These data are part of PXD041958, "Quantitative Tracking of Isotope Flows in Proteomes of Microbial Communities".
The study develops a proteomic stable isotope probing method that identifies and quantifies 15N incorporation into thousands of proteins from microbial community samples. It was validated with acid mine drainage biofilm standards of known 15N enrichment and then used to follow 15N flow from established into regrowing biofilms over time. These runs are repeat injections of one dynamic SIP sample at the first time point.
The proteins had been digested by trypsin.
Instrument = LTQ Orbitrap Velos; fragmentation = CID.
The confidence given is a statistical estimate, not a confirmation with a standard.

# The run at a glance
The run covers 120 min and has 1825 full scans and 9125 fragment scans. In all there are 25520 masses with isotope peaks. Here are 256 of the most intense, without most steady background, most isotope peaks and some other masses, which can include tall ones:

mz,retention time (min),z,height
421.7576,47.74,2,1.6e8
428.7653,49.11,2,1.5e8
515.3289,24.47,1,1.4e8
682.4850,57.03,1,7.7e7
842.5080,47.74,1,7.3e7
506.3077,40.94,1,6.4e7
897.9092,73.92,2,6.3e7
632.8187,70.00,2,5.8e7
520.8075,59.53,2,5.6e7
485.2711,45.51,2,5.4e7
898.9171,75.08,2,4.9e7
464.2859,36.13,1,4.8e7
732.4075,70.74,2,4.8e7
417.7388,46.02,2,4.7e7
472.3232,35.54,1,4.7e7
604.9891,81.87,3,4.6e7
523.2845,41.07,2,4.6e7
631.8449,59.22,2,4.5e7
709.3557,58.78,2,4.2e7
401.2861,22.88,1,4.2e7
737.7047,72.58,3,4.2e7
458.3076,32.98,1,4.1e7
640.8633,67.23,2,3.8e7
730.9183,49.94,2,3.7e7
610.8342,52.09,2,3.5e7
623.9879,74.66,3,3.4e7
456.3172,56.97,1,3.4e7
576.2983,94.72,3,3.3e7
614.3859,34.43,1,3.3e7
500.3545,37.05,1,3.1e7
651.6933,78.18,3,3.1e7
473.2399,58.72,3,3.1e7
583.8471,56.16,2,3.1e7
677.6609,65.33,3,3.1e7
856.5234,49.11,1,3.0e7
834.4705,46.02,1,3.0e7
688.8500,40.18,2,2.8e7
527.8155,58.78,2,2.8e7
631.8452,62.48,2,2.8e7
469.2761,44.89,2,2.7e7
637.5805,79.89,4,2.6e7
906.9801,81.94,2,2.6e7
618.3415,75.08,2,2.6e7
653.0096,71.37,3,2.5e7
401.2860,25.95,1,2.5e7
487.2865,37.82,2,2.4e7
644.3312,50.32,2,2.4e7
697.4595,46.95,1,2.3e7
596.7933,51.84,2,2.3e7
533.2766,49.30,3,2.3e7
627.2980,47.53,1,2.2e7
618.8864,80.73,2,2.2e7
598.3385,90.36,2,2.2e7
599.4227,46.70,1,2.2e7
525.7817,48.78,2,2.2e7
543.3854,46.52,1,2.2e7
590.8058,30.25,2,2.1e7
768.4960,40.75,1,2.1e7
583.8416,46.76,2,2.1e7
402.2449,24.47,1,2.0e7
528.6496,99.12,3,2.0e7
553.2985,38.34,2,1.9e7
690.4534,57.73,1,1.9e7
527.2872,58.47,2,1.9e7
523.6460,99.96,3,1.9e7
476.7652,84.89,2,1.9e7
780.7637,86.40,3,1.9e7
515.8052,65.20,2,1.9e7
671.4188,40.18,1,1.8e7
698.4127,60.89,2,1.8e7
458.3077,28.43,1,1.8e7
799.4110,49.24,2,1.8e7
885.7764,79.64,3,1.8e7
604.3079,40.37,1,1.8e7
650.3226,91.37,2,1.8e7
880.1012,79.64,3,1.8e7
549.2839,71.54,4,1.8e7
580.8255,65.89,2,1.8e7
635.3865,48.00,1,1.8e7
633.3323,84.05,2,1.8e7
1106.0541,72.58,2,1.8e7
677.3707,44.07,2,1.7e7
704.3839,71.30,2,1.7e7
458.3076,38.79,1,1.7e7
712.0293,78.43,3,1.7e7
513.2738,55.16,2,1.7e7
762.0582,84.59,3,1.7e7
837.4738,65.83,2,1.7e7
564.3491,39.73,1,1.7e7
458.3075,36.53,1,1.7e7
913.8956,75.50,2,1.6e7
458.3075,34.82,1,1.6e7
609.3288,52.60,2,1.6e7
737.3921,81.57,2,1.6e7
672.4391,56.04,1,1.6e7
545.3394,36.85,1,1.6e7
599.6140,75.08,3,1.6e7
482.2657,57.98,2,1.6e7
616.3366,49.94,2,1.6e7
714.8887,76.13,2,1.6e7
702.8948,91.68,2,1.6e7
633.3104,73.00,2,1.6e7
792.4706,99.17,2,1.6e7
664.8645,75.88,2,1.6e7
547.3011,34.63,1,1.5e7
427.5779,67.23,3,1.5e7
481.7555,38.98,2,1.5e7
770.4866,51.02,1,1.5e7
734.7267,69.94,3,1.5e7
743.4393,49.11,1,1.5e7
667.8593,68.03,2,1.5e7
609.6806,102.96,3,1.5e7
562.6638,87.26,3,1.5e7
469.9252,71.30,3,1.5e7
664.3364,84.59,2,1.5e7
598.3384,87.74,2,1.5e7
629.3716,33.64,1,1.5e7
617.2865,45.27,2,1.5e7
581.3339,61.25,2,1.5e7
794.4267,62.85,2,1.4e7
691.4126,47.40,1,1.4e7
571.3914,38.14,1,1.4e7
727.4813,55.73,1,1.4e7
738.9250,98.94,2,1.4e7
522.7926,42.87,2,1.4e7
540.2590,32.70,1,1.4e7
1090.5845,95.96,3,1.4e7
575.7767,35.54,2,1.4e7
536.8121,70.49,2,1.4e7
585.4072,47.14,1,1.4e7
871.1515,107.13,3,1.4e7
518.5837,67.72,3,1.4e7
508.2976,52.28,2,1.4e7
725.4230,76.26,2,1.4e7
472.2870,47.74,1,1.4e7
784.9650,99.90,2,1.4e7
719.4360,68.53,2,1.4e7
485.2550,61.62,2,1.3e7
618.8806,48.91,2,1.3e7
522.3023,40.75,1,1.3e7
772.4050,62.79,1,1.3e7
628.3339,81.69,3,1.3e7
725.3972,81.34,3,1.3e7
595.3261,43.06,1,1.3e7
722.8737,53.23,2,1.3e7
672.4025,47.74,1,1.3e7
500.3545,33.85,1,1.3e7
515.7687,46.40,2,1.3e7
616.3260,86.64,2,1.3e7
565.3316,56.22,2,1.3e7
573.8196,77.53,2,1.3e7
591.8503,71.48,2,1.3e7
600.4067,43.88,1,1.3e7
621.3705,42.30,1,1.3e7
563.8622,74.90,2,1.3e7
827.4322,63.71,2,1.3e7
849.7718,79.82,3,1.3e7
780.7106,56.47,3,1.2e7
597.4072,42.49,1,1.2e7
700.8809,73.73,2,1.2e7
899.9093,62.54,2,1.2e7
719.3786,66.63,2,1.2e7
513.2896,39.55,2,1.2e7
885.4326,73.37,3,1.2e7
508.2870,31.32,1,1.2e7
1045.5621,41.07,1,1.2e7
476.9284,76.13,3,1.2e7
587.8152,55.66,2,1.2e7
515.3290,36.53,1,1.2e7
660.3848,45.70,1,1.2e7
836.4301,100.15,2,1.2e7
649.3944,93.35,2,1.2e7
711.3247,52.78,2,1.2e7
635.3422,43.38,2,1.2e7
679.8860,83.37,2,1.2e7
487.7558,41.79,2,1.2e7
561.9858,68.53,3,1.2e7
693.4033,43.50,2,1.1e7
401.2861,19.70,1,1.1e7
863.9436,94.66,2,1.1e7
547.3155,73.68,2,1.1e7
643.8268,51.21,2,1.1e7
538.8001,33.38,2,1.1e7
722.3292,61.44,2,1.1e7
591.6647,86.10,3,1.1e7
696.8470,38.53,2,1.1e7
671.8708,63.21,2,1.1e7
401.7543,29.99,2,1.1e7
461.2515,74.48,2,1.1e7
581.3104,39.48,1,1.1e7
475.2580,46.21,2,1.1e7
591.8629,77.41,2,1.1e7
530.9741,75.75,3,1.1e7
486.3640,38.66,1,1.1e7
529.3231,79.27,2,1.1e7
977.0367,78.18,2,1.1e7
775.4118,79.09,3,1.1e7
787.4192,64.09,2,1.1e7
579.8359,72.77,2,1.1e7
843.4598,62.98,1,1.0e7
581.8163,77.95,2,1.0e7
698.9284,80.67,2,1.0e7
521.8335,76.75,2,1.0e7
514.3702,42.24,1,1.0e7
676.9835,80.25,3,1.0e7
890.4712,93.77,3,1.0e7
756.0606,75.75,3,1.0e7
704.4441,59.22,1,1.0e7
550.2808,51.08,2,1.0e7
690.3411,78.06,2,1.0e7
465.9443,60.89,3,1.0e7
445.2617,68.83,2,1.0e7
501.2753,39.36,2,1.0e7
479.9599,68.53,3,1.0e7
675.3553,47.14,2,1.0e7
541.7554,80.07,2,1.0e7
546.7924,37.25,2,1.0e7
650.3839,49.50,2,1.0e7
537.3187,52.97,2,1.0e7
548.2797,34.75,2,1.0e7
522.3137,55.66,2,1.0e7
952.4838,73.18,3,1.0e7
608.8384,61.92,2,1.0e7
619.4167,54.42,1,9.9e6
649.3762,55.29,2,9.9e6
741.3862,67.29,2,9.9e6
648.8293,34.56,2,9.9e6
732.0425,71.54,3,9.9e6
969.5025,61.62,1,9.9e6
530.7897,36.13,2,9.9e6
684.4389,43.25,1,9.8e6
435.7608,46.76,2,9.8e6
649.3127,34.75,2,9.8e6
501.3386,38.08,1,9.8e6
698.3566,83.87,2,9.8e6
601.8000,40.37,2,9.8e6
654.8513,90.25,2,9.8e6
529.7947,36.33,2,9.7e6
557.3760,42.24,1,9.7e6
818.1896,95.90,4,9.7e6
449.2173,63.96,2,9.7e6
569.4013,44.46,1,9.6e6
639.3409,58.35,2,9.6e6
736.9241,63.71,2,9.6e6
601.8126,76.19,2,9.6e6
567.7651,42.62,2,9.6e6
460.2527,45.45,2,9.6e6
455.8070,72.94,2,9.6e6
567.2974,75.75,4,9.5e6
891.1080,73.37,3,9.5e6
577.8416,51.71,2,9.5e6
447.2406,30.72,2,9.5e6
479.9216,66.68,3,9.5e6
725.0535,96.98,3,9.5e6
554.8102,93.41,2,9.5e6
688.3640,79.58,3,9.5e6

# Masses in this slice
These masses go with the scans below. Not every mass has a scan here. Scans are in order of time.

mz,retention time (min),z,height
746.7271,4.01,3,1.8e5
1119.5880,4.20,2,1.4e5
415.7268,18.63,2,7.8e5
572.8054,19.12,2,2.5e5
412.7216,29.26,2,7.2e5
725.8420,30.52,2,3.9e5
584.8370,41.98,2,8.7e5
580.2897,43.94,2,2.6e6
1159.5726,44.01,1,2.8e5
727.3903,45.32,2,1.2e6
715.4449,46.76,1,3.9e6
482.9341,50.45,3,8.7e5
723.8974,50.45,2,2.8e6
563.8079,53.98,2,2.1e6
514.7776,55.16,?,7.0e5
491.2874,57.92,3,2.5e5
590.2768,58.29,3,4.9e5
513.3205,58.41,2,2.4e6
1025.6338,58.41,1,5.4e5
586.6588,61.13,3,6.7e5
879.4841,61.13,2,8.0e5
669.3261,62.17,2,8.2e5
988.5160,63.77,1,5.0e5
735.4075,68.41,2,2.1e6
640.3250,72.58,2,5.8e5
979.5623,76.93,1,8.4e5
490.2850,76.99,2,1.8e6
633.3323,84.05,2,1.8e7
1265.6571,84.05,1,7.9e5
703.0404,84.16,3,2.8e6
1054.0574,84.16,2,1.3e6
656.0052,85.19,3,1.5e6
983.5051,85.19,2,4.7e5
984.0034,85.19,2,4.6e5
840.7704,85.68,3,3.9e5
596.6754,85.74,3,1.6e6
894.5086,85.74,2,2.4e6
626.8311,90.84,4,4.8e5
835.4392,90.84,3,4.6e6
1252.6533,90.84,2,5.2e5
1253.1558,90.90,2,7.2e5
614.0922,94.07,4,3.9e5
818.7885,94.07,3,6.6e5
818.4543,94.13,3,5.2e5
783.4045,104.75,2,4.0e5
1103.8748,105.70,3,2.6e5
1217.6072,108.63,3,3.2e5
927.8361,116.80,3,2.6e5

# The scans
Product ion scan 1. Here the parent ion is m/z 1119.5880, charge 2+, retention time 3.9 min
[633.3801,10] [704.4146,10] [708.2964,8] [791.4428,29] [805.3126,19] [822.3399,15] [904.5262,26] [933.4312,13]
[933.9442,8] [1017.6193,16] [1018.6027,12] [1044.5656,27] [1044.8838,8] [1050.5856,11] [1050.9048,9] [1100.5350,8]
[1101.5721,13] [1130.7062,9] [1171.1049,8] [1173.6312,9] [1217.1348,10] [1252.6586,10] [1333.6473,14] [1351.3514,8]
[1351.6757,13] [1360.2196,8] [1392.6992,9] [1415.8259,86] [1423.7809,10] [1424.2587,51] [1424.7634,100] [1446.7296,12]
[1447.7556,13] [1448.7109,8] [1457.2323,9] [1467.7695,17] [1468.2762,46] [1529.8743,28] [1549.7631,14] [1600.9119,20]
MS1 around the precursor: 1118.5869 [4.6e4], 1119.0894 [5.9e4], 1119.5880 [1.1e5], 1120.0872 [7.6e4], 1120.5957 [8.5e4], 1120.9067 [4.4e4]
Interpreted peaks: 633.38 (y5), 704.41 (y6), 791.44 (y7), 904.53 (y8), 1017.62 (y9), 1130.71 (y10), 1415.83 (y13), 1529.87 (y14), 1600.91 (y15), 708.30 (b7), 822.34 (b8), 1333.65 (b13), 1446.73 (b14), 805.31 (b8-NH3)
Possible sequences:
1) YAGMDVANPTSLILSATMLLR with an M+1 precursor	0.90

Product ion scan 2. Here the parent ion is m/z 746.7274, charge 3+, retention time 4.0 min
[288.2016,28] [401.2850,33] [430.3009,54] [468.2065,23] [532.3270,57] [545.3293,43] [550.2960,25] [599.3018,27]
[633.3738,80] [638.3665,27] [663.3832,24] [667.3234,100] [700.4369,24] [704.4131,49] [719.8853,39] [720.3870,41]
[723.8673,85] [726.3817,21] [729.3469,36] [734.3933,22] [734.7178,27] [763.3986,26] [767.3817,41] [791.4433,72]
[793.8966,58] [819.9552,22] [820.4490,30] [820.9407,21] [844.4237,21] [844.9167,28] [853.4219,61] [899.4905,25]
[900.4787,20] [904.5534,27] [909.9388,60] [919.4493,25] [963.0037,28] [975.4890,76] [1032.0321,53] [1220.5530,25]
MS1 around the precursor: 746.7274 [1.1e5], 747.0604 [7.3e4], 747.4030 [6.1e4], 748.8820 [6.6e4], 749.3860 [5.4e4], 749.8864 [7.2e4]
Interpreted peaks: 288.20 (y2), 401.29 (y3), 532.33 (y4), 633.37 (y5), 704.41 (y6), 791.44 (y7), 1220.55 (b12), 899.49 (y17-NH3²⁺)
Possible sequences:
1) YAGMDVANPTSLILSATMLLR with an M+1 precursor	0.90

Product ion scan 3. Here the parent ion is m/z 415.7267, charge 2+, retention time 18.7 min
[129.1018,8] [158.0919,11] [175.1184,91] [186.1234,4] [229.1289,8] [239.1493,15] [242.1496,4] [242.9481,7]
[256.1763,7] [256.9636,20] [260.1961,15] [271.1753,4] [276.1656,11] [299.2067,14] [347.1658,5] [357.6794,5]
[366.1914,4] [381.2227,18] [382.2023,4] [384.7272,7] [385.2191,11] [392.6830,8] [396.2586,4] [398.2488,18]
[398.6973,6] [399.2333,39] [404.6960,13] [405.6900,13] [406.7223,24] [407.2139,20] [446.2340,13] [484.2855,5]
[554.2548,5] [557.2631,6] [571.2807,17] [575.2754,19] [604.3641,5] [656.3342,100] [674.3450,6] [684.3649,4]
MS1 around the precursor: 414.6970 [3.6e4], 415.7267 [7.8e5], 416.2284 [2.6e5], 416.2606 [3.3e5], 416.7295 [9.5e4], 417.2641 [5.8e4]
Interpreted peaks: 175.12 (y1), 347.17 (y3), 446.23 (y4), 575.28 (y5), 366.19 (y6²⁺), 256.18 (b2), 385.22 (b3), 484.29 (b4), 656.33 (b6), 158.09 (y1-NH3), 557.26 (y5-H2O), 357.68 (y6-NH3²⁺), 239.15 (b2-NH3), 406.72 (precursor-H2O²⁺), 407.21 (precursor-NH3²⁺)
Possible sequences:
1) VREVGDR	0.75

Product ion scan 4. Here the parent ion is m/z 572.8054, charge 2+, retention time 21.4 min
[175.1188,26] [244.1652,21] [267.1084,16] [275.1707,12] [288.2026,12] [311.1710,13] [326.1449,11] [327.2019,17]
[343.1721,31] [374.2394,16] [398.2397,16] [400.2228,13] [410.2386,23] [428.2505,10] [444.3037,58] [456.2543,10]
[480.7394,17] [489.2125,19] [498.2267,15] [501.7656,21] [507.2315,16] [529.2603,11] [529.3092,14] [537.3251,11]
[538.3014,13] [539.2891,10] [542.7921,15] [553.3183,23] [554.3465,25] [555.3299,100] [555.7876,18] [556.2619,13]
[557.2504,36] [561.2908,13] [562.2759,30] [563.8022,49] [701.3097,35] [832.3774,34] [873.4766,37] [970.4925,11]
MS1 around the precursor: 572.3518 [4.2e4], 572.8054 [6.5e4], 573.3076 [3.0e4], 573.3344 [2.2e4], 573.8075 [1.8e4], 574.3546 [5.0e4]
Interpreted peaks: 175.12 (y1), 288.20 (y2), 444.30 (y3), 501.77 (y8²⁺), 400.22 (b4), 529.26 (b5), 701.31 (b7), 970.49 (b9), 563.80 (precursor-H2O²⁺)
Possible sequences:
1) AAKEEGDRIR	0.99

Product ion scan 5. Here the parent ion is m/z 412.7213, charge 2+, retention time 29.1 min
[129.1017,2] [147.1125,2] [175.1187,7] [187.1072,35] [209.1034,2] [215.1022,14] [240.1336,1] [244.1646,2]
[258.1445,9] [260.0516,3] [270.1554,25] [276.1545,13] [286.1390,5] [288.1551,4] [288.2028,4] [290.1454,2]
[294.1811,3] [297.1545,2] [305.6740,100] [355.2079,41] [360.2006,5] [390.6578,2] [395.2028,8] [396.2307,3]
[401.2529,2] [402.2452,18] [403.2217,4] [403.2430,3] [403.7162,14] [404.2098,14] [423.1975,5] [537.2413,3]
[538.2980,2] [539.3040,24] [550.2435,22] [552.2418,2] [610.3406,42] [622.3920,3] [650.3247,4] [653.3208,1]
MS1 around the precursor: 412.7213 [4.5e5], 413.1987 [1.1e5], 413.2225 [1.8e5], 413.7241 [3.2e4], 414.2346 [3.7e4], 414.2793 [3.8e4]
Interpreted peaks: 175.12 (y1), 288.20 (y2), 402.25 (y3), 539.30 (y4), 270.16 (y4²⁺), 610.34 (y5), 305.67 (y5²⁺), 355.21 (y6²⁺), 215.10 (b2), 286.14 (b3), 423.20 (b4), 537.24 (b5), 650.32 (b6), 187.11 (a2), 258.14 (a3), 395.20 (a4), 403.72 (precursor-H2O²⁺), 404.21 (precursor-NH3²⁺), 209.10 (int AH)
Possible sequences:
1) DVAHNIR	0.99

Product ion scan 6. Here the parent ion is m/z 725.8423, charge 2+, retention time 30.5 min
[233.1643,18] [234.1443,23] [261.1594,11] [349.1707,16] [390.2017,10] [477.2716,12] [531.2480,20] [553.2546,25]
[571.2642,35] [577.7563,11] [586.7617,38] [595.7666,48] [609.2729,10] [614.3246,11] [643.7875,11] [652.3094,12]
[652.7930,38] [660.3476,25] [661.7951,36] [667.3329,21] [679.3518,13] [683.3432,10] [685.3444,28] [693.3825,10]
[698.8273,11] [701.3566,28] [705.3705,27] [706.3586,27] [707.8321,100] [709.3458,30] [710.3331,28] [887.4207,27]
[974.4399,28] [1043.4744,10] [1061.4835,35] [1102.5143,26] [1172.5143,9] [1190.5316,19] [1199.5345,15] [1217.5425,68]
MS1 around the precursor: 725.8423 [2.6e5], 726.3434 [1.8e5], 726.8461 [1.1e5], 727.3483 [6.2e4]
Interpreted peaks: 234.14 (y2), 349.17 (y3), 614.32 (y5), 701.36 (y6), 887.42 (y8), 1061.48 (y10), 531.25 (y10²⁺), 1190.53 (y11), 595.77 (y11²⁺), 652.31 (y12²⁺), 261.16 (b2), 390.20 (b3), 1102.51 (b10), 1217.54 (b11), 609.27 (b11²⁺), 652.79 (b12²⁺), 683.34 (y6-H2O), 1043.47 (y10-H2O), 1172.51 (y11-H2O), 586.76 (y11-H2O²⁺), 1199.53 (b11-H2O), 643.79 (b12-H2O²⁺), 233.16 (a2)
Possible sequences:
1) FLESSGESHKDSK	0.99

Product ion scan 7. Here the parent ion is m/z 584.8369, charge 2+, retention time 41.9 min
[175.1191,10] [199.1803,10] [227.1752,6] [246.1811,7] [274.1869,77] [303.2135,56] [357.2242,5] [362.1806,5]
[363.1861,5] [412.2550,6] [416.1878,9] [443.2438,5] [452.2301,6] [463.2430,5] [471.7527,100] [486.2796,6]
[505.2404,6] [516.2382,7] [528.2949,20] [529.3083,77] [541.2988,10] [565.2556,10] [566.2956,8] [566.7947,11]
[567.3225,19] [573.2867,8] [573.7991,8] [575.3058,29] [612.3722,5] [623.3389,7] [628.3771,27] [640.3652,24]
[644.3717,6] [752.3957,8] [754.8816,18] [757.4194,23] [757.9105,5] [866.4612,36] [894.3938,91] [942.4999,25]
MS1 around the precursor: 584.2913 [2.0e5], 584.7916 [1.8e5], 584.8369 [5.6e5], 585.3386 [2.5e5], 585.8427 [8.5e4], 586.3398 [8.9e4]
Interpreted peaks: 175.12 (y1), 303.21 (y2), 529.31 (y4), 628.38 (y5), 757.42 (y6), 443.24 (y7²⁺), 942.50 (y8), 471.75 (y8²⁺), 528.29 (y9²⁺), 227.18 (b2), 412.26 (b4), 541.30 (b5), 640.37 (b6), 866.46 (b8), 463.24 (y8-NH3²⁺), 623.34 (b6-NH3), 199.18 (a2), 612.37 (a6)
Possible sequences:
1) LLGQEVPEKR	0.99

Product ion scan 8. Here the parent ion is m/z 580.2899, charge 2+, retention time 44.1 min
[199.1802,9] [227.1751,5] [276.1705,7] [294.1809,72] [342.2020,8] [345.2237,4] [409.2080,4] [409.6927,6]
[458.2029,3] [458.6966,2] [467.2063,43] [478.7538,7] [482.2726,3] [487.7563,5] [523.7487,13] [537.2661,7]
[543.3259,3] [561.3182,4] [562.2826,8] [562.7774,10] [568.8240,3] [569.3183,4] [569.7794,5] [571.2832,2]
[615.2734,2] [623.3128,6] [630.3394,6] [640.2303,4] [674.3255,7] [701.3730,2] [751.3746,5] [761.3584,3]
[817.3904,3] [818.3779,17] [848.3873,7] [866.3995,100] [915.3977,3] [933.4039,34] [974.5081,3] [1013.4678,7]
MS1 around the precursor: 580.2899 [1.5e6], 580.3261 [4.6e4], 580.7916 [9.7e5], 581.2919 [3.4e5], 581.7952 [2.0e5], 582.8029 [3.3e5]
Interpreted peaks: 294.18 (y2), 409.21 (y3), 537.27 (y4), 674.33 (y5), 761.36 (y6), 818.38 (y7), 409.69 (y7²⁺), 933.40 (y8), 467.21 (y8²⁺), 523.75 (y9²⁺), 227.18 (b2), 342.20 (b3), 623.31 (b6), 751.37 (b7), 866.40 (b8), 1013.47 (b9), 276.17 (y2-H2O), 915.40 (y8-H2O), 458.20 (y8-H2O²⁺), 458.70 (y8-NH3²⁺), 848.39 (b8-H2O), 199.18 (a2), 571.28 (precursor-H2O²⁺)
Possible sequences:
1) LLDGSHQDFK	0.99

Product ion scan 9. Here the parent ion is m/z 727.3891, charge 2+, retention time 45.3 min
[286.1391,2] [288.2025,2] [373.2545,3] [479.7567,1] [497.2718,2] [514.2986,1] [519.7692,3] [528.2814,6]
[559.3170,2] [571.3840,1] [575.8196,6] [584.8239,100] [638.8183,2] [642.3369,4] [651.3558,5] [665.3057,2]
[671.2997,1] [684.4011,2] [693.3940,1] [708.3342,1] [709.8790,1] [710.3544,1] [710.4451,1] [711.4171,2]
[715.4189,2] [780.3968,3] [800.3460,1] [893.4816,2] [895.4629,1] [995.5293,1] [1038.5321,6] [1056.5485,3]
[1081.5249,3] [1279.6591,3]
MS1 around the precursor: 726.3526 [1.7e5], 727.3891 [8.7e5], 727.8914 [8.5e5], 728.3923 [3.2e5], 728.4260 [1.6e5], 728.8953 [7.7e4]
Interpreted peaks: 373.25 (y3), 559.32 (y5), 715.42 (y6), 479.76 (y9²⁺), 528.28 (y10²⁺), 584.82 (y11²⁺), 642.34 (y12²⁺), 286.14 (b3), 895.46 (b9), 1081.52 (b11), 1279.66 (b13), 1038.53 (y10-NH3), 519.77 (y10-NH3²⁺), 575.82 (y11-H2O²⁺)
Possible sequences:
1) VADLPGGERGEVVR	0.99

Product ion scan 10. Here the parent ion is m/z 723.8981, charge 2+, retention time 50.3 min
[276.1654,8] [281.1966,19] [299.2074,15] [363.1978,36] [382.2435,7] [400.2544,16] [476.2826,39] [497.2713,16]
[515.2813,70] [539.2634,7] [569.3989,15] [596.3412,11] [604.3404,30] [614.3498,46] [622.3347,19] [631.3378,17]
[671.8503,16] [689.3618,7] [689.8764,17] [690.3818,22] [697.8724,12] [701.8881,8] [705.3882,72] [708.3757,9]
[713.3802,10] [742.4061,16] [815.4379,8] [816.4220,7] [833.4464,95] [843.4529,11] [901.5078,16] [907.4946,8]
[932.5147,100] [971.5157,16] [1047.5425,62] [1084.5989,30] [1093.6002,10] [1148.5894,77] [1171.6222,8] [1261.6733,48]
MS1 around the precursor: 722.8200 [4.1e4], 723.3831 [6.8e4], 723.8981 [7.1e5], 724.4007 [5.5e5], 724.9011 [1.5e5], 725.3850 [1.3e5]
Interpreted peaks: 276.17 (y2), 363.20 (y3), 476.28 (y4), 604.34 (y5), 705.39 (y6), 833.45 (y7), 932.51 (y8), 1047.54 (y9), 1148.59 (y10), 1261.67 (y11), 631.34 (y11²⁺), 299.21 (b3), 400.25 (b4), 515.28 (b5), 614.35 (b6), 742.41 (b7), 843.45 (b8), 971.52 (b9), 1084.60 (b10), 1171.62 (b11), 815.44 (y7-H2O), 816.42 (y7-NH3), 622.33 (y11-H2O²⁺), 281.20 (b3-H2O), 382.24 (b4-H2O), 497.27 (b5-H2O), 596.34 (b6-H2O)
Possible sequences:
1) GKLTDVQTQLSTR	0.99

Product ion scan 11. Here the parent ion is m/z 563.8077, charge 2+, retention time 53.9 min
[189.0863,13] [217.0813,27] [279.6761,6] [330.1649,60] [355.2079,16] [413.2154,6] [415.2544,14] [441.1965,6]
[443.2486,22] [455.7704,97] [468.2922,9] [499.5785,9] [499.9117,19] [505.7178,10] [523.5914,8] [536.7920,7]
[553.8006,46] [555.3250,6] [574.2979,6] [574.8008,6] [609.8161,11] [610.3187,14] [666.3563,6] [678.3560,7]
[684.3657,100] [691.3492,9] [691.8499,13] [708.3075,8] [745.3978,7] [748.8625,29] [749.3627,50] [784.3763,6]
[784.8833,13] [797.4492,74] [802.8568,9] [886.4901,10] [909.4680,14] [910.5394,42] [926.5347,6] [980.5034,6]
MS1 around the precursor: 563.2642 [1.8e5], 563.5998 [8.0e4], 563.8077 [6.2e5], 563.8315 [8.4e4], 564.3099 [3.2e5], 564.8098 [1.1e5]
Interpreted peaks: 355.21 (y3), 468.29 (y4), 684.37 (y6), 797.45 (y7), 910.54 (y8), 455.77 (y8²⁺), 217.08 (b2), 330.16 (b3), 443.25 (b4), 909.47 (b8), 980.50 (b9), 666.36 (y6-H2O), 189.09 (a2), 415.25 (a4)
Possible sequences:
1) SELIDTLHAK	0.99

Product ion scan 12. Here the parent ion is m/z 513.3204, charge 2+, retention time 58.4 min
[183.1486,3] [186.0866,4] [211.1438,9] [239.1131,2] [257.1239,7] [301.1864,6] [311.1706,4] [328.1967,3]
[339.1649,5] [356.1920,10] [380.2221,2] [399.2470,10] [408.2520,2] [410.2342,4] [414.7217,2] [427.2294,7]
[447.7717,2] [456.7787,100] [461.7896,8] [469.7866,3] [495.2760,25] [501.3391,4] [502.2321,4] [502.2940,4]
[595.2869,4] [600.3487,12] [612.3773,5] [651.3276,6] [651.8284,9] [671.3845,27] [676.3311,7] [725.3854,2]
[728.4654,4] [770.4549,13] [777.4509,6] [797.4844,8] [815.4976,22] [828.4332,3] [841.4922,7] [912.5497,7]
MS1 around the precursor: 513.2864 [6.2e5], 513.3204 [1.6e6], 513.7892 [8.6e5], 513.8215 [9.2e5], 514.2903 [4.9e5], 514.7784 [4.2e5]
Interpreted peaks: 501.34 (y5), 728.47 (y8), 815.50 (y9), 408.25 (y9²⁺), 912.55 (y10), 456.78 (y10²⁺), 211.14 (b2), 797.48 (y9-H2O), 399.25 (y9-H2O²⁺), 447.77 (y10-H2O²⁺), 183.15 (a2)
Possible sequences:
1) IPSGAVILAGK	0.90

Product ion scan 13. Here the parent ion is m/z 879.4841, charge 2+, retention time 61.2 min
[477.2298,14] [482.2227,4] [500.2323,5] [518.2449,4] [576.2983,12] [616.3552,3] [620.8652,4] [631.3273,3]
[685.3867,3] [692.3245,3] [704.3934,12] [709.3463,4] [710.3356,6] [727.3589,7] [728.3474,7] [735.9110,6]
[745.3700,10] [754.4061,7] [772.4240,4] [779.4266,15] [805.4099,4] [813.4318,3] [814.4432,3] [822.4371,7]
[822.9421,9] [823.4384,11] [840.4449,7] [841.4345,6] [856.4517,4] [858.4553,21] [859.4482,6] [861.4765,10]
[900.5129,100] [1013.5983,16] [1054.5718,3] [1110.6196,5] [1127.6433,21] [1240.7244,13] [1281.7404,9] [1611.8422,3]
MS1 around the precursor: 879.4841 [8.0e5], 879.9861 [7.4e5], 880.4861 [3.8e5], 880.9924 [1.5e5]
Interpreted peaks: 477.23 (y5), 576.30 (y6), 704.39 (y7), 900.51 (y9), 1013.60 (y10), 1127.64 (y11), 1240.72 (y12), 620.87 (y12²⁺), 685.39 (y13²⁺), 735.91 (y14²⁺), 779.43 (y15²⁺), 822.94 (y16²⁺), 518.24 (b5), 631.33 (b6), 745.37 (b7), 858.46 (b8), 1054.57 (b10), 1281.74 (b12), 1611.84 (b16), 1110.62 (y11-NH3), 500.23 (b5-H2O), 727.36 (b7-H2O), 728.35 (b7-NH3), 840.44 (b8-H2O), 841.43 (b8-NH3), 823.44 (y16²⁺ M+1)
Possible sequences:
1) ISSTELNIPVKVGSGQ(+0.98)K	0.95

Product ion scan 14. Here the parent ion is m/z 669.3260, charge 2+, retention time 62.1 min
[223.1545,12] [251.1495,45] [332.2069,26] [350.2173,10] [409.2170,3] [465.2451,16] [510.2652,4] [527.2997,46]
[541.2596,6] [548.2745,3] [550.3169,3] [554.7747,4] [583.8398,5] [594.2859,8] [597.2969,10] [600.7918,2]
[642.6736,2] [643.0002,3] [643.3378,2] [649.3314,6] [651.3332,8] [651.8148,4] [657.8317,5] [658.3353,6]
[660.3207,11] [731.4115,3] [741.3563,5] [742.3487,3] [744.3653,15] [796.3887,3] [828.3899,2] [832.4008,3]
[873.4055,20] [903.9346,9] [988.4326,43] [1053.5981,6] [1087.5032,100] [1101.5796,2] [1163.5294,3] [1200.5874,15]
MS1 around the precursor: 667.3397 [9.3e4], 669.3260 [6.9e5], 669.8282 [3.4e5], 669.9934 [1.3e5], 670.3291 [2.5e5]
Interpreted peaks: 409.22 (y3), 510.27 (y4), 597.30 (y5), 744.37 (y6), 873.41 (y7), 988.43 (y8), 1087.50 (y9), 1200.59 (y10), 600.79 (y10²⁺), 251.15 (b2), 350.22 (b3), 465.25 (b4), 594.29 (b5), 741.36 (b6), 828.39 (b7), 1163.53 (b10), 332.21 (b3-H2O), 223.15 (a2), 660.32 (precursor-H2O²⁺)
Possible sequences:
1) HLVDEFSTYAR	0.99

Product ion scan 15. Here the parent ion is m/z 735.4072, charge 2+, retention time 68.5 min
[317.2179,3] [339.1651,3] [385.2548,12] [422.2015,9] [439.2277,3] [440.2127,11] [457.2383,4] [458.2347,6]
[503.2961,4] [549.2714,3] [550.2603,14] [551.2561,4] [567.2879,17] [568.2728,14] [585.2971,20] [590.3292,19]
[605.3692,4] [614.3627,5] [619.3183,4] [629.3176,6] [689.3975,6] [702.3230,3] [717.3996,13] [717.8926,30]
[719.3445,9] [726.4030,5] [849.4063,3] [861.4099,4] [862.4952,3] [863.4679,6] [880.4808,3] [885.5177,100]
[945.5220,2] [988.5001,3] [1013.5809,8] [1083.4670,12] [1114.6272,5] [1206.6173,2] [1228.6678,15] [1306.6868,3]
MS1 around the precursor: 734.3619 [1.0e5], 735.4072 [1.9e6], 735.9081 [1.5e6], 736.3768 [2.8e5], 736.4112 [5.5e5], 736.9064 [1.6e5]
Interpreted peaks: 317.22 (y3), 503.30 (y4), 590.33 (y5), 689.40 (y6), 885.52 (y8), 1013.58 (y9), 1114.63 (y10), 1228.67 (y11), 457.24 (b4), 585.30 (b5), 880.48 (b8), 339.17 (b3-NH3), 439.23 (b4-H2O), 440.21 (b4-NH3), 567.29 (b5-H2O), 568.27 (b5-NH3), 863.47 (b8-NH3), 1206.62 (b11-H2O), 1306.69 (b12-NH3), 726.40 (precursor-H2O²⁺)
Possible sequences:
1) QINTQPVVSWAVK	0.99

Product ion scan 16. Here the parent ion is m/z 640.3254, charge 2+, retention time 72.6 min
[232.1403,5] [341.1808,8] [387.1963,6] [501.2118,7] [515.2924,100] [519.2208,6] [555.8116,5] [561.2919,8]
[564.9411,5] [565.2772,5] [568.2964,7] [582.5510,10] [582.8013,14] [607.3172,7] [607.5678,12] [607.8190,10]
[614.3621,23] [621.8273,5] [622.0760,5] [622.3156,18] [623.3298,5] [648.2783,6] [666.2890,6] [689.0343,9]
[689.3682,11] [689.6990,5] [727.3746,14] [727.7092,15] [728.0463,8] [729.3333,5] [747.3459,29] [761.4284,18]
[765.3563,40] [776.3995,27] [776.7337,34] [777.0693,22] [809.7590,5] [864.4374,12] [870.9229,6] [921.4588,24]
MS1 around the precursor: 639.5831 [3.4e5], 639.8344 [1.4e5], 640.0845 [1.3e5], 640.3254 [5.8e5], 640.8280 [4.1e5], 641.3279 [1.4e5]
Interpreted peaks: 232.14 (y2), 515.29 (y5), 614.36 (y6), 761.43 (y7), 864.44 (y8), 921.46 (y9), 561.29 (y11²⁺), 519.22 (b6), 666.29 (b7), 765.36 (b8), 341.18 (b4-H2O), 501.21 (b6-H2O), 648.28 (b7-H2O), 747.35 (b8-H2O)
Possible sequences:
1) GTSLGCFVPSVGR	0.99

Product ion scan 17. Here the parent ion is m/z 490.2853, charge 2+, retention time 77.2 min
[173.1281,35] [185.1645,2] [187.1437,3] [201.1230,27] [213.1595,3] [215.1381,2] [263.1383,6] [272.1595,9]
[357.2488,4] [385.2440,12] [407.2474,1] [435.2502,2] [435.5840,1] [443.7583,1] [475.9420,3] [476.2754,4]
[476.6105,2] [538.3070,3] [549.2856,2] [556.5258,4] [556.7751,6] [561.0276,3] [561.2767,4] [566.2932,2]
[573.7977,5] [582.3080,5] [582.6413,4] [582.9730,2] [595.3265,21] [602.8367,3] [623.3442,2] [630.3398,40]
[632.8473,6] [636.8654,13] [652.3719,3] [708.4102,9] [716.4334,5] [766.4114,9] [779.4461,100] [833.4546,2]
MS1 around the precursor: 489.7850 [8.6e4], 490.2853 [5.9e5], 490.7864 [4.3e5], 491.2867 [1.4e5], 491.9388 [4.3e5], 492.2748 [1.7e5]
Interpreted peaks: 538.31 (y4), 595.33 (y5), 708.41 (y6), 779.45 (y7), 201.12 (b2), 272.16 (b3), 385.24 (b4), 833.45 (b8), 173.13 (a2), 357.25 (a4)
Possible sequences:
1) TVAIGFLMK	0.99

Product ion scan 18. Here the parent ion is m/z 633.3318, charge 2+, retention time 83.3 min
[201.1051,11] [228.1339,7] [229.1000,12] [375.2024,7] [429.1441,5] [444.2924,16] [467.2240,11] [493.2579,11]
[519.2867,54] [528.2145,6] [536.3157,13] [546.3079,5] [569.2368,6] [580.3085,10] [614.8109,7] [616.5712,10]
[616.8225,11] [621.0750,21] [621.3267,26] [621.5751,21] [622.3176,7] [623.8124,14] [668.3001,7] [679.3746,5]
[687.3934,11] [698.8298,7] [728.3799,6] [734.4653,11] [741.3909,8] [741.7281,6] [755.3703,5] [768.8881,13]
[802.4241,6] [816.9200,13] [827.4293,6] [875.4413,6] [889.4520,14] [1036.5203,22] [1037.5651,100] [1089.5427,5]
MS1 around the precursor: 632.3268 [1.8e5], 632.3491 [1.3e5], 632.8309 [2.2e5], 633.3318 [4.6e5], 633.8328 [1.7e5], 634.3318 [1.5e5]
Interpreted peaks: 444.29 (y4), 687.39 (y6), 802.42 (y7), 889.45 (y8), 1036.52 (y9), 228.13 (b2), 375.20 (b3), 1089.54 (b10), 623.81 (precursor-NH3²⁺)
Possible sequences:
1) INFSDGWGLVR with an M+2 precursor	0.99

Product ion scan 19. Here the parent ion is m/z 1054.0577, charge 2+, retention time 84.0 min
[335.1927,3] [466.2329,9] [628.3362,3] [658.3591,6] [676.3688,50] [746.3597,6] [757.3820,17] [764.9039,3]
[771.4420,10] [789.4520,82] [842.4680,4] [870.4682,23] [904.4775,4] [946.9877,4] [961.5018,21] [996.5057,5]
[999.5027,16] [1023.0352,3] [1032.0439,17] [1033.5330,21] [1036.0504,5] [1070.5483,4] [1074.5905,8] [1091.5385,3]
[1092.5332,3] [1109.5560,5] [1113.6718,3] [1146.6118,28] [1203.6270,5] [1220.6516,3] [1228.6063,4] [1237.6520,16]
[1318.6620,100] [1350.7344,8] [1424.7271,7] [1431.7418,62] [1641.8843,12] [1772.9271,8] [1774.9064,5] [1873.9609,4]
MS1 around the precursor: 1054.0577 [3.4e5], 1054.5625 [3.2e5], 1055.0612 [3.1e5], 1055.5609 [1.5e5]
Interpreted peaks: 335.19 (y3), 466.23 (y4), 676.37 (y6), 789.45 (y7), 904.48 (y8), 961.50 (y9), 1074.59 (y10), 1237.65 (y11), 1350.73 (y12), 946.99 (y16²⁺), 628.34 (b5), 757.38 (b6), 870.47 (b7), 1033.53 (b8), 1146.61 (b9), 1203.63 (b10), 1318.66 (b11), 1431.74 (b12), 764.90 (b13²⁺), 1641.88 (b14), 1772.93 (b15), 1873.96 (b16), 658.36 (y6-H2O), 771.44 (y7-H2O), 842.47 (a7)
Possible sequences:
1) TLREQEIYLGDLPLMTSK	0.99

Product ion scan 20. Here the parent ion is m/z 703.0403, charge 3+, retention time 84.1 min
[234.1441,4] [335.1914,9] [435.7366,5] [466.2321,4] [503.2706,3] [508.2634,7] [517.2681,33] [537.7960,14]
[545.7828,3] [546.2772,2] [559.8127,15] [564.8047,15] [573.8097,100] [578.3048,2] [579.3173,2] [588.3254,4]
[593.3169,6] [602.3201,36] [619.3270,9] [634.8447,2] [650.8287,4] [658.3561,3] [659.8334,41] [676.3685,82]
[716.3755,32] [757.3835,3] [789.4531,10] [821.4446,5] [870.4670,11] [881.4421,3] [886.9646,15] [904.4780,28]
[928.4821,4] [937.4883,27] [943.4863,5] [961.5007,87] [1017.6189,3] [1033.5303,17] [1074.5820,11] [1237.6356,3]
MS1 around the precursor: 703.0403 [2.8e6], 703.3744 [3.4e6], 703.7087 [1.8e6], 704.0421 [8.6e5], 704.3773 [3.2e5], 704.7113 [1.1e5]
The same neutral mass as scan 19, at another charge and at about the same time. Recurring here: scan 19's y3, y4, y6, y7, y8, y9, y10 and y11.
Interpreted peaks: 234.14 (y2), 335.19 (y3), 466.23 (y4), 579.32 (y5), 676.37 (y6), 789.45 (y7), 904.48 (y8), 961.50 (y9), 1074.58 (y10), 537.80 (y10²⁺), 1237.64 (y11), 619.33 (y11²⁺), 757.38 (b6), 870.47 (b7), 435.74 (b7²⁺), 1033.53 (b8), 517.27 (b8²⁺), 573.81 (b9²⁺), 602.32 (b10²⁺), 659.83 (b11²⁺), 716.38 (b12²⁺), 821.44 (b14²⁺), 886.96 (b15²⁺), 937.49 (b16²⁺), 658.36 (y6-H2O), 943.49 (y9-H2O), 508.26 (b8-H2O²⁺), 564.80 (b9-H2O²⁺), 593.32 (b10-H2O²⁺), 650.83 (b11-H2O²⁺), 928.48 (b16-H2O²⁺)
Possible sequences:
1) TLREQEIYLGDLPLMTSK	0.99

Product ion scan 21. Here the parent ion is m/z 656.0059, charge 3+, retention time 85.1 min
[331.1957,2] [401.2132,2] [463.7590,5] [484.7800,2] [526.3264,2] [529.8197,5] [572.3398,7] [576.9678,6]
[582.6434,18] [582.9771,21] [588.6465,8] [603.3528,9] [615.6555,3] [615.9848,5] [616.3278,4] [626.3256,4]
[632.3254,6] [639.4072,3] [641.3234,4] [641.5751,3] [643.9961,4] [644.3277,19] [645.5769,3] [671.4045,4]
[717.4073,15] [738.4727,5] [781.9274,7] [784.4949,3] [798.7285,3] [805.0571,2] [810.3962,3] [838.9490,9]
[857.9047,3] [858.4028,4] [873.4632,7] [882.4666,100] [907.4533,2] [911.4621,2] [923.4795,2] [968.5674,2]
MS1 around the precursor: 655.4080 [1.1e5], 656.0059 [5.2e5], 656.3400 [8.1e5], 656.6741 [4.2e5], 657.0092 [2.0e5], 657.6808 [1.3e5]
Interpreted peaks: 529.82 (y9²⁺), 603.35 (y10²⁺), 717.41 (y12²⁺), 781.93 (y13²⁺), 838.95 (y14²⁺), 882.47 (y15²⁺), 588.65 (y15³⁺), 632.33 (y16³⁺), 873.46 (y15-H2O²⁺)
Possible sequences:
1) AMSNEDLFTNLNTVLKR	0.90

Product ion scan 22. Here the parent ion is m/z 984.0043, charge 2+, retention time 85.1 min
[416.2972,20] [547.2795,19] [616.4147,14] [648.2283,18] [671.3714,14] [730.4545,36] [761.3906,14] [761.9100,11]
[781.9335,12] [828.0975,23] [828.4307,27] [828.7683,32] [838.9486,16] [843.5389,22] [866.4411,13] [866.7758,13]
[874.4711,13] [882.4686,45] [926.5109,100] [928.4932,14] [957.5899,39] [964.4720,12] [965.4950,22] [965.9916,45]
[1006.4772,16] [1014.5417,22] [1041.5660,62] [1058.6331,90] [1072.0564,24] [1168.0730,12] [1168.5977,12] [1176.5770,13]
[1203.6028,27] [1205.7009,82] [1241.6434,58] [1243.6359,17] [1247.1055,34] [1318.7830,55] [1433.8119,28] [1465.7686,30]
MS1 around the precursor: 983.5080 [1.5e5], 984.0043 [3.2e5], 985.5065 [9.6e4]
Interpreted peaks: 416.30 (y3), 616.41 (y5), 730.45 (y6), 843.54 (y7), 957.59 (y8), 1058.63 (y9), 1205.70 (y10), 1318.78 (y11), 1433.81 (y12), 781.93 (y13²⁺), 838.95 (y14²⁺), 882.47 (y15²⁺), 648.23 (b6)
Possible sequences:
1) AMSNEDLFTNLNTVLKR with an M+1 precursor	0.99

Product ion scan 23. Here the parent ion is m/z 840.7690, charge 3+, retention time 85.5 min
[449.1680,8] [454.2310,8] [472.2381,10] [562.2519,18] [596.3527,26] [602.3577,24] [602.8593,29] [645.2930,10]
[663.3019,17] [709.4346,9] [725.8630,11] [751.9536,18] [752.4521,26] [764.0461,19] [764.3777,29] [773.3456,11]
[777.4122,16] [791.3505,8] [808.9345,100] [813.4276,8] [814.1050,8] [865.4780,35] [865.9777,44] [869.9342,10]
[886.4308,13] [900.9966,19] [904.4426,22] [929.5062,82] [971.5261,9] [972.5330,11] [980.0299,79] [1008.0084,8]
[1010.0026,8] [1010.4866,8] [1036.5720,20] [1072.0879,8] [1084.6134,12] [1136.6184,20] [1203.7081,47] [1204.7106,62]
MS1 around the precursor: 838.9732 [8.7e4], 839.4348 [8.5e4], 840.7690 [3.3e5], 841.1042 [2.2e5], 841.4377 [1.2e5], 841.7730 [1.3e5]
Interpreted peaks: 808.93 (y15²⁺), 865.48 (y16²⁺), 901.00 (y17²⁺), 929.51 (y18²⁺), 980.03 (y19²⁺), 1036.57 (y20²⁺), 1072.09 (y21²⁺), 1136.62 (y22²⁺), 449.17 (b4), 562.25 (b5), 663.30 (b6), 904.44 (b9), 645.29 (b6-H2O), 773.35 (b8-H2O), 886.43 (b9-H2O), 865.98 (y16²⁺ M+1)
Possible sequences:
1) TM(+15.99)EALTGALPEPVAIDASLSSFRK	0.90

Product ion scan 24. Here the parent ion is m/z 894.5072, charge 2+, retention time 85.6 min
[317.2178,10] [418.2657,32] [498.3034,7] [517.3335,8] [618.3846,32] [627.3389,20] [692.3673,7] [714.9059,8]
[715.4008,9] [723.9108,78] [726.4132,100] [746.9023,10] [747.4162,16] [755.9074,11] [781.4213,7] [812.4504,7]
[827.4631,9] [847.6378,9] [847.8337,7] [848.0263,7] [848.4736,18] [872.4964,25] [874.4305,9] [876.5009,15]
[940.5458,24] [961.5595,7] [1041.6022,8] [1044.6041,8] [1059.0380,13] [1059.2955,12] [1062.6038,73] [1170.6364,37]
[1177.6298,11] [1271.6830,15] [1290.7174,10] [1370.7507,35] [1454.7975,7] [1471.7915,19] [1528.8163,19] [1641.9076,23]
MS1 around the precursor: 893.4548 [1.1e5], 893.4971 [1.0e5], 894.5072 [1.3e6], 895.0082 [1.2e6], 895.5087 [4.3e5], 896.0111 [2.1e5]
Interpreted peaks: 317.22 (y3), 418.27 (y4), 517.33 (y5), 618.38 (y6), 848.47 (y8), 961.56 (y9), 1062.60 (y10), 1177.63 (y11), 1290.72 (y12), 723.91 (y13²⁺), 781.42 (y14²⁺), 498.30 (b4), 726.41 (b6), 827.46 (b7), 940.55 (b8), 1041.60 (b9), 1170.64 (b10), 1271.68 (b11), 1370.75 (b12), 1471.79 (b13), 1528.82 (b14), 1641.91 (b15), 714.91 (y13-H2O²⁺), 715.40 (y13-NH3²⁺), 627.34 (b11-H2O²⁺), 755.91 (b14-H2O²⁺), 812.45 (b15-H2O²⁺)
Possible sequences:
1) ILDRLDTLTETVTGLK	0.99

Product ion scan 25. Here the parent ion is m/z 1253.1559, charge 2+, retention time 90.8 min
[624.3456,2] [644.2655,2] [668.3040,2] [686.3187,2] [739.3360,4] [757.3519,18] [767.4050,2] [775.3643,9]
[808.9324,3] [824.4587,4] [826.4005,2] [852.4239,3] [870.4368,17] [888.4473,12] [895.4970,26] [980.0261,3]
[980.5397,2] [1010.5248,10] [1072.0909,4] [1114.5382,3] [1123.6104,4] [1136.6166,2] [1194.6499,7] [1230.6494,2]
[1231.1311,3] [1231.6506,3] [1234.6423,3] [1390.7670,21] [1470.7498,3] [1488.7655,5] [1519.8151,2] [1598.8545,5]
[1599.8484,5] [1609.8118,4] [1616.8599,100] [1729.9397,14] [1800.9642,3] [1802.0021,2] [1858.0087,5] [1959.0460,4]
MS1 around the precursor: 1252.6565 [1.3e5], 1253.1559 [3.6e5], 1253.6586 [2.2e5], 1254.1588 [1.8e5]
Interpreted peaks: 624.35 (y5), 824.46 (y7), 895.50 (y8), 1010.52 (y9), 1123.61 (y10), 1194.65 (y11), 1390.77 (y13), 1519.82 (y14), 1616.86 (y15), 808.93 (y15²⁺), 1729.94 (y16), 1800.96 (y17), 1858.01 (y18), 1959.05 (y19), 980.03 (y19²⁺), 1072.09 (y21²⁺), 1136.62 (y22²⁺), 775.36 (b8), 888.45 (b9), 1114.54 (b11), 1609.81 (b16), 1598.85 (y15-H2O), 1599.85 (y15-NH3), 686.32 (b7-H2O), 757.35 (b8-H2O), 870.44 (b9-H2O)
Possible sequences:
1) TMEALTGALPEPVAIDASLSSFRK with an M+1 precursor	0.99

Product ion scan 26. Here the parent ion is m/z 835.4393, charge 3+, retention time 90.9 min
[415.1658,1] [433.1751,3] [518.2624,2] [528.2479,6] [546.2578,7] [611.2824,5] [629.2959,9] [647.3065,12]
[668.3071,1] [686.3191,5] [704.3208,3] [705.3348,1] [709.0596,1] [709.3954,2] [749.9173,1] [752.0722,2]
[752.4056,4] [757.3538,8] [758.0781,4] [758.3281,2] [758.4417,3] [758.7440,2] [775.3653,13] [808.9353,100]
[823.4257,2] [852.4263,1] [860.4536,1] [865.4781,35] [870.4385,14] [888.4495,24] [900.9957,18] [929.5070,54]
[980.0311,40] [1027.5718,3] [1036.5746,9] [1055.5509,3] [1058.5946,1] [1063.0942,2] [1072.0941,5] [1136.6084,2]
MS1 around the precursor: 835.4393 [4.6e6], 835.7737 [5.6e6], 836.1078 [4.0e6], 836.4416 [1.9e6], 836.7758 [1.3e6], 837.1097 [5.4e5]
Relative to scan 23, the neutral mass is about 15.99 Da lighter. Recurring here: scan 23's y15²⁺, y16²⁺, y17²⁺, y18²⁺, y19²⁺, y20²⁺, y21²⁺ and y22²⁺. Shifted by that mass: that scan's b4 to 433.18, b5 to 546.26, b6 to 647.31, b9 to 888.45.
Interpreted peaks: 808.94 (y15²⁺), 865.48 (y16²⁺), 901.00 (y17²⁺), 929.51 (y18²⁺), 980.03 (y19²⁺), 1036.57 (y20²⁺), 1072.09 (y21²⁺), 1136.61 (y22²⁺), 758.08 (y22³⁺), 433.18 (b4), 546.26 (b5), 647.31 (b6), 775.37 (b8), 888.45 (b9), 1027.57 (y20-H2O²⁺), 1063.09 (y21-H2O²⁺), 415.17 (b4-H2O), 528.25 (b5-H2O), 629.30 (b6-H2O), 686.32 (b7-H2O), 757.35 (b8-H2O), 870.44 (b9-H2O), 518.26 (a5), 860.45 (a9)
Possible sequences:
1) TMEALTGALPEPVAIDASLSSFRK	0.90

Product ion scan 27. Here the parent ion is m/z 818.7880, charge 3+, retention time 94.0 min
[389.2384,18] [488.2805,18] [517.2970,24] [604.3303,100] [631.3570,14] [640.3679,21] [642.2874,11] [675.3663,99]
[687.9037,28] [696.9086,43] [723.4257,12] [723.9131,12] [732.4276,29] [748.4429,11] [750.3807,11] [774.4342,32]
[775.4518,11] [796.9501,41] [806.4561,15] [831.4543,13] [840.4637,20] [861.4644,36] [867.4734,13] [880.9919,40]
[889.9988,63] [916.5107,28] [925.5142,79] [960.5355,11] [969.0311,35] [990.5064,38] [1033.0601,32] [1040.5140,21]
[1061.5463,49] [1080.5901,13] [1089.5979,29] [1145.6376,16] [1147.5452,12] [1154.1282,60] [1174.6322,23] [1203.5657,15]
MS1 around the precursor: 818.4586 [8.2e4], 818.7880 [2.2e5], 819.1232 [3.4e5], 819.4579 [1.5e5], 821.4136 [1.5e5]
Interpreted peaks: 389.24 (y3), 517.30 (y4), 604.33 (y5), 675.37 (y6), 774.43 (y7), 861.46 (y8), 990.51 (y9), 1061.55 (y10), 1174.63 (y11), 640.37 (b11²⁺), 696.91 (b12²⁺), 732.43 (b13²⁺), 796.95 (b14²⁺), 840.46 (b15²⁺), 890.00 (b16²⁺), 925.51 (b17²⁺), 969.03 (b18²⁺), 1033.06 (b19²⁺), 1089.60 (b20²⁺), 1154.13 (b21²⁺), 631.36 (b11-H2O²⁺), 687.90 (b12-H2O²⁺), 723.43 (b13-H2O²⁺), 723.91 (b13-NH3²⁺), 831.45 (b15-H2O²⁺), 880.99 (b16-H2O²⁺), 916.51 (b17-H2O²⁺), 1080.59 (b20-H2O²⁺)
Possible sequences:
1) EIKKPELEAQLIAESVASQLEK with an M+1 precursor	0.99

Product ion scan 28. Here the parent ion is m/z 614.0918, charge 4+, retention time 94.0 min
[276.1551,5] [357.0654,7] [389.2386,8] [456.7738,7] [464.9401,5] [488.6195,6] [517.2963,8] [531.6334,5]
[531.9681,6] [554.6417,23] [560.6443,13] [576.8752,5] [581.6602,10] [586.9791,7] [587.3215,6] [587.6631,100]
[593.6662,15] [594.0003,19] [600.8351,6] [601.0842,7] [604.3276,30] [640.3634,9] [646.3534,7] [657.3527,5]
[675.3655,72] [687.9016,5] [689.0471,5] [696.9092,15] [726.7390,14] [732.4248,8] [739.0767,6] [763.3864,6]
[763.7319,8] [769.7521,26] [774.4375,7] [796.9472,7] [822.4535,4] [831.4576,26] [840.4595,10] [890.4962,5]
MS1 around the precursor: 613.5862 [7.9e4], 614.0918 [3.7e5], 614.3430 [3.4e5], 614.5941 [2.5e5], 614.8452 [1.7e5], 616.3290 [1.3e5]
Interpreted peaks: 276.16 (y2), 389.24 (y3), 517.30 (y4), 604.33 (y5), 675.37 (y6), 774.44 (y7), 640.36 (b11²⁺), 696.91 (b12²⁺), 464.94 (b12³⁺), 732.42 (b13²⁺), 488.62 (b13³⁺), 796.95 (b14²⁺), 531.63 (b14³⁺), 840.46 (b15²⁺), 560.64 (b15³⁺), 593.67 (b16³⁺), 646.35 (b18³⁺), 689.05 (b19³⁺), 726.74 (b20³⁺), 769.75 (b21³⁺), 657.35 (y6-H2O), 687.90 (b12-H2O²⁺), 831.46 (b15-H2O²⁺), 531.97 (b14³⁺ M+1), 594.00 (b16³⁺ M+1)
Possible sequences:
1) EIKKPELEAQLIAESVASQLEK	0.99

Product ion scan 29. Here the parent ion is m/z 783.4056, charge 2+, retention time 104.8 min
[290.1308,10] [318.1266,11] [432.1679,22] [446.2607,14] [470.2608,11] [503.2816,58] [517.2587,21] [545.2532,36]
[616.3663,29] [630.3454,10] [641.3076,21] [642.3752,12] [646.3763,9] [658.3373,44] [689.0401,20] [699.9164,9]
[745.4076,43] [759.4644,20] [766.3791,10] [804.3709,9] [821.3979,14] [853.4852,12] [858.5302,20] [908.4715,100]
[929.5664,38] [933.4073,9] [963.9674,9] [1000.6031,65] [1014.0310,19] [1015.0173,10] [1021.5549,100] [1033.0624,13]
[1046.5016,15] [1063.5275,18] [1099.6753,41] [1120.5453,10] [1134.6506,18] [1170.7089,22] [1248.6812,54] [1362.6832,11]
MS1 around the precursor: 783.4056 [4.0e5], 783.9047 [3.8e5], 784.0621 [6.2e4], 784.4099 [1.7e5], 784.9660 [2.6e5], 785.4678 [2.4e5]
Interpreted peaks: 446.26 (y4), 503.28 (y5), 616.37 (y6), 745.41 (y7), 908.47 (y8), 1021.55 (y9), 1248.68 (y11), 318.13 (b2), 432.17 (b3), 545.25 (b4), 658.34 (b5), 821.40 (b6), 1063.53 (b8), 1120.55 (b9), 1362.68 (b11), 641.31 (b5-NH3), 804.37 (b6-NH3), 933.41 (b7-NH3), 1046.50 (b8-NH3), 290.13 (a2), 517.26 (a4), 630.35 (a5)
Possible sequences:
1) WMNILYEIGLEGK	0.99

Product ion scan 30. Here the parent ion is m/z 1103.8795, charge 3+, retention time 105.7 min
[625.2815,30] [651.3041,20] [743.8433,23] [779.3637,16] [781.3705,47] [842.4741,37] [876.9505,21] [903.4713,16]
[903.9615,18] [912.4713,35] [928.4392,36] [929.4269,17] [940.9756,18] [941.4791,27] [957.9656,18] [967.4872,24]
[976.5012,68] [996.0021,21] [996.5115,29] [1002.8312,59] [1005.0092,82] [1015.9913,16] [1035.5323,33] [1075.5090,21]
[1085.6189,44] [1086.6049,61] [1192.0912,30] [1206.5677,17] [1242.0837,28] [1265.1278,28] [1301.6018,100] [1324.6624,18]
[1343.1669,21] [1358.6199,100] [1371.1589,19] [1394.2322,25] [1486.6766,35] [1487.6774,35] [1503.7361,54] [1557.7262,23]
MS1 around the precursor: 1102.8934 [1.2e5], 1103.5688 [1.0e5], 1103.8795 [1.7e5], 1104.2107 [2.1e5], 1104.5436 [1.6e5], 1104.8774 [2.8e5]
Interpreted peaks: 625.28 (y5), 781.37 (y7), 928.44 (y8), 1075.51 (y9), 1301.60 (y11), 651.30 (y11²⁺), 1358.62 (y12), 1486.68 (y14), 743.84 (y14²⁺), 1557.73 (y15), 779.36 (y15²⁺), 957.97 (y18²⁺), 1206.57 (y23²⁺), 1242.08 (y24²⁺), 1324.66 (b13), 876.95 (b17²⁺), 912.47 (b18²⁺), 940.98 (b19²⁺), 976.50 (b20²⁺), 1005.01 (b21²⁺), 1265.13 (b25²⁺), 1343.17 (b27²⁺), 903.47 (b18-H2O²⁺), 903.96 (b18-NH3²⁺), 967.49 (b20-H2O²⁺), 996.00 (b21-H2O²⁺), 941.48 (b19²⁺ M+1), 996.51 (b21-H2O²⁺ M+1), 1487.68 (y14 M+1)
Possible sequences:
1) LLQ(+0.98)N(+0.98)VASVASMAHAPFIAGAGPEFFGVDEFSK	0.70

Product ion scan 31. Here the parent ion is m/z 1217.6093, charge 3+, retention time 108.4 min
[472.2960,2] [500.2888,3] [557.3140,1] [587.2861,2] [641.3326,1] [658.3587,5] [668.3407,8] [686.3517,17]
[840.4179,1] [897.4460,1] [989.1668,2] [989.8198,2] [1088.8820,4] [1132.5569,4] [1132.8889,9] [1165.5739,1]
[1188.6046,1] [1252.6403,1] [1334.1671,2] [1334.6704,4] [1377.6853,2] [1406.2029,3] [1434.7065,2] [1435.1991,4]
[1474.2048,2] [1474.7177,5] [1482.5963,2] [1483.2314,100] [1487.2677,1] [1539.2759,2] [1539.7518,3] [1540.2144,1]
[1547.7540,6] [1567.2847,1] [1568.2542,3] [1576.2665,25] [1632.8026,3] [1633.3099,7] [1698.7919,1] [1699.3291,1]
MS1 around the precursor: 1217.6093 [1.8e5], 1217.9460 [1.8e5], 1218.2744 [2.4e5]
Interpreted peaks: 1252.64 (y24²⁺), 1334.17 (y25²⁺), 1377.69 (y26²⁺), 1406.20 (y27²⁺), 1434.71 (y28²⁺), 1483.23 (y29²⁺), 1547.75 (y30²⁺), 1576.27 (y31²⁺), 1632.80 (y32²⁺), 1132.56 (y33³⁺), 1165.57 (y34³⁺), 500.29 (b5), 557.31 (b6), 686.35 (b7), 840.42 (b9), 897.45 (b10), 1474.72 (y29-NH3²⁺), 668.34 (b7-H2O), 472.30 (a5), 658.36 (a7), 1132.89 (y33³⁺ M+1), 1334.67 (y25²⁺ M+1), 1435.20 (y28²⁺ M+1), 1633.31 (y32²⁺ M+1)
Possible sequences:
1) GVVMLGEPGGSYEEQ(+0.98)AAELIQAGGFNKPVAAFISGR	0.30
2) GVVMLGEPGGSYEEQAAELIQ(+0.98)AGGFNKPVAAFISGR	0.30
3) GVVMLGEPGGSYEEQAAELIQAGGFN(+0.98)KPVAAFISGR	0.15
Localization is not certain.

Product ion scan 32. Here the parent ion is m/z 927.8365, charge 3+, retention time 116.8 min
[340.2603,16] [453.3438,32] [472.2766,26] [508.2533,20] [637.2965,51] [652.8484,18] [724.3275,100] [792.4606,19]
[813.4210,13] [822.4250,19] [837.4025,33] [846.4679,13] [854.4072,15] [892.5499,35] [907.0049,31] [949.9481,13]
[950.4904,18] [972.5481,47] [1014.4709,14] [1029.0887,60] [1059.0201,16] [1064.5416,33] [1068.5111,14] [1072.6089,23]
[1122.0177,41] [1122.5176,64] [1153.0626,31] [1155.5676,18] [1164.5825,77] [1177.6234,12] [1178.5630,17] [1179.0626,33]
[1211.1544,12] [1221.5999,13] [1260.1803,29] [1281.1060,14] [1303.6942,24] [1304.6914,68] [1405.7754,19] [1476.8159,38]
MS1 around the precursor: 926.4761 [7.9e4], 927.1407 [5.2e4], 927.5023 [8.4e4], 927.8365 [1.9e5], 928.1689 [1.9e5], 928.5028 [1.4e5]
Interpreted peaks: 508.25 (y4), 637.30 (y5), 724.33 (y6), 837.40 (y7), 950.49 (y8), 1304.69 (y12), 652.85 (y12²⁺), 1164.58 (y23²⁺), 340.26 (b3), 453.34 (b4), 892.55 (b9), 1405.78 (b14), 1476.82 (b15), 1155.57 (y23-H2O²⁺)
Possible sequences:
1) ILLLPGDGIGPEVMAPVSALLSEM(+15.99)VSR with an M+1 precursor	0.90

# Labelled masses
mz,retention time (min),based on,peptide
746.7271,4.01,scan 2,YAGMDVANPTSLILSATMLLR with an M+1 precursor
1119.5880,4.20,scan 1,YAGMDVANPTSLILSATMLLR with an M+1 precursor
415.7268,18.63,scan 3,VREVGDR (uncertain)
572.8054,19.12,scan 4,AAKEEGDRIR
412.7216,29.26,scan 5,DVAHNIR
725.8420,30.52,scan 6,FLESSGESHKDSK
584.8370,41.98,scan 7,LLGQEVPEKR
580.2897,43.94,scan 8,LLDGSHQDFK
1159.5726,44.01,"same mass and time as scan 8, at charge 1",LLDGSHQDFK
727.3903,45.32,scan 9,VADLPGGERGEVVR
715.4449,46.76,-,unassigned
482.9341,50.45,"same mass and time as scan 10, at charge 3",GKLTDVQTQLSTR
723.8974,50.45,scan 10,GKLTDVQTQLSTR
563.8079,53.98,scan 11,SELIDTLHAK
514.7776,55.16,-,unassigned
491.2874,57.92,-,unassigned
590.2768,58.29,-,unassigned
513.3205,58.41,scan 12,IPSGAVILAGK
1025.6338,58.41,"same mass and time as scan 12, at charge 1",IPSGAVILAGK
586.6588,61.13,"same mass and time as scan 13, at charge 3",ISSTELNIPVKVGSGQ(+0.98)K
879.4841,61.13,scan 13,ISSTELNIPVKVGSGQ(+0.98)K
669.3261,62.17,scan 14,HLVDEFSTYAR
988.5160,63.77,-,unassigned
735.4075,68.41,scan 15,QINTQPVVSWAVK
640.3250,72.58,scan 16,GTSLGCFVPSVGR
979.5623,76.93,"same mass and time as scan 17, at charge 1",TVAIGFLMK
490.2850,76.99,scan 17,TVAIGFLMK
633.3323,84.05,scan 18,INFSDGWGLVR with an M+2 precursor
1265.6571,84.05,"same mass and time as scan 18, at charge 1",INFSDGWGLVR with an M+2 precursor
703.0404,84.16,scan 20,TLREQEIYLGDLPLMTSK
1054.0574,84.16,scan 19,TLREQEIYLGDLPLMTSK
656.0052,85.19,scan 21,AMSNEDLFTNLNTVLKR
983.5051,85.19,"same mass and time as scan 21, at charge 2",AMSNEDLFTNLNTVLKR
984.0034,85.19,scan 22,AMSNEDLFTNLNTVLKR with an M+1 precursor
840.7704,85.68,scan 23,TM(+15.99)EALTGALPEPVAIDASLSSFRK
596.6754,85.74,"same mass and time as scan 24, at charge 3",ILDRLDTLTETVTGLK
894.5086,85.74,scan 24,ILDRLDTLTETVTGLK
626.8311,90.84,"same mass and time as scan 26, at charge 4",TMEALTGALPEPVAIDASLSSFRK
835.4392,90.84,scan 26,TMEALTGALPEPVAIDASLSSFRK
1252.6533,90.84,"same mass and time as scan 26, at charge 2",TMEALTGALPEPVAIDASLSSFRK
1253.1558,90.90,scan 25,TMEALTGALPEPVAIDASLSSFRK with an M+1 precursor
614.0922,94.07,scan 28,EIKKPELEAQLIAESVASQLEK
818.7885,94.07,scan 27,EIKKPELEAQLIAESVASQLEK with an M+1 precursor
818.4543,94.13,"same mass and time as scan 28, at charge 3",EIKKPELEAQLIAESVASQLEK
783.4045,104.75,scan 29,WMNILYEIGLEGK
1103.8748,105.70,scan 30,LLQ(+0.98)N(+0.98)VASVASMAHAPFIAGAGPEFFGVDEFSK (uncertain)
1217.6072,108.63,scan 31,GVVMLGEPGGSYEEQ(+0.98)AAELIQAGGFNKPVAAFISGR (only a guess)
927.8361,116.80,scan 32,ILLLPGDGIGPEVMAPVSALLSEM(+15.99)VSR with an M+1 precursor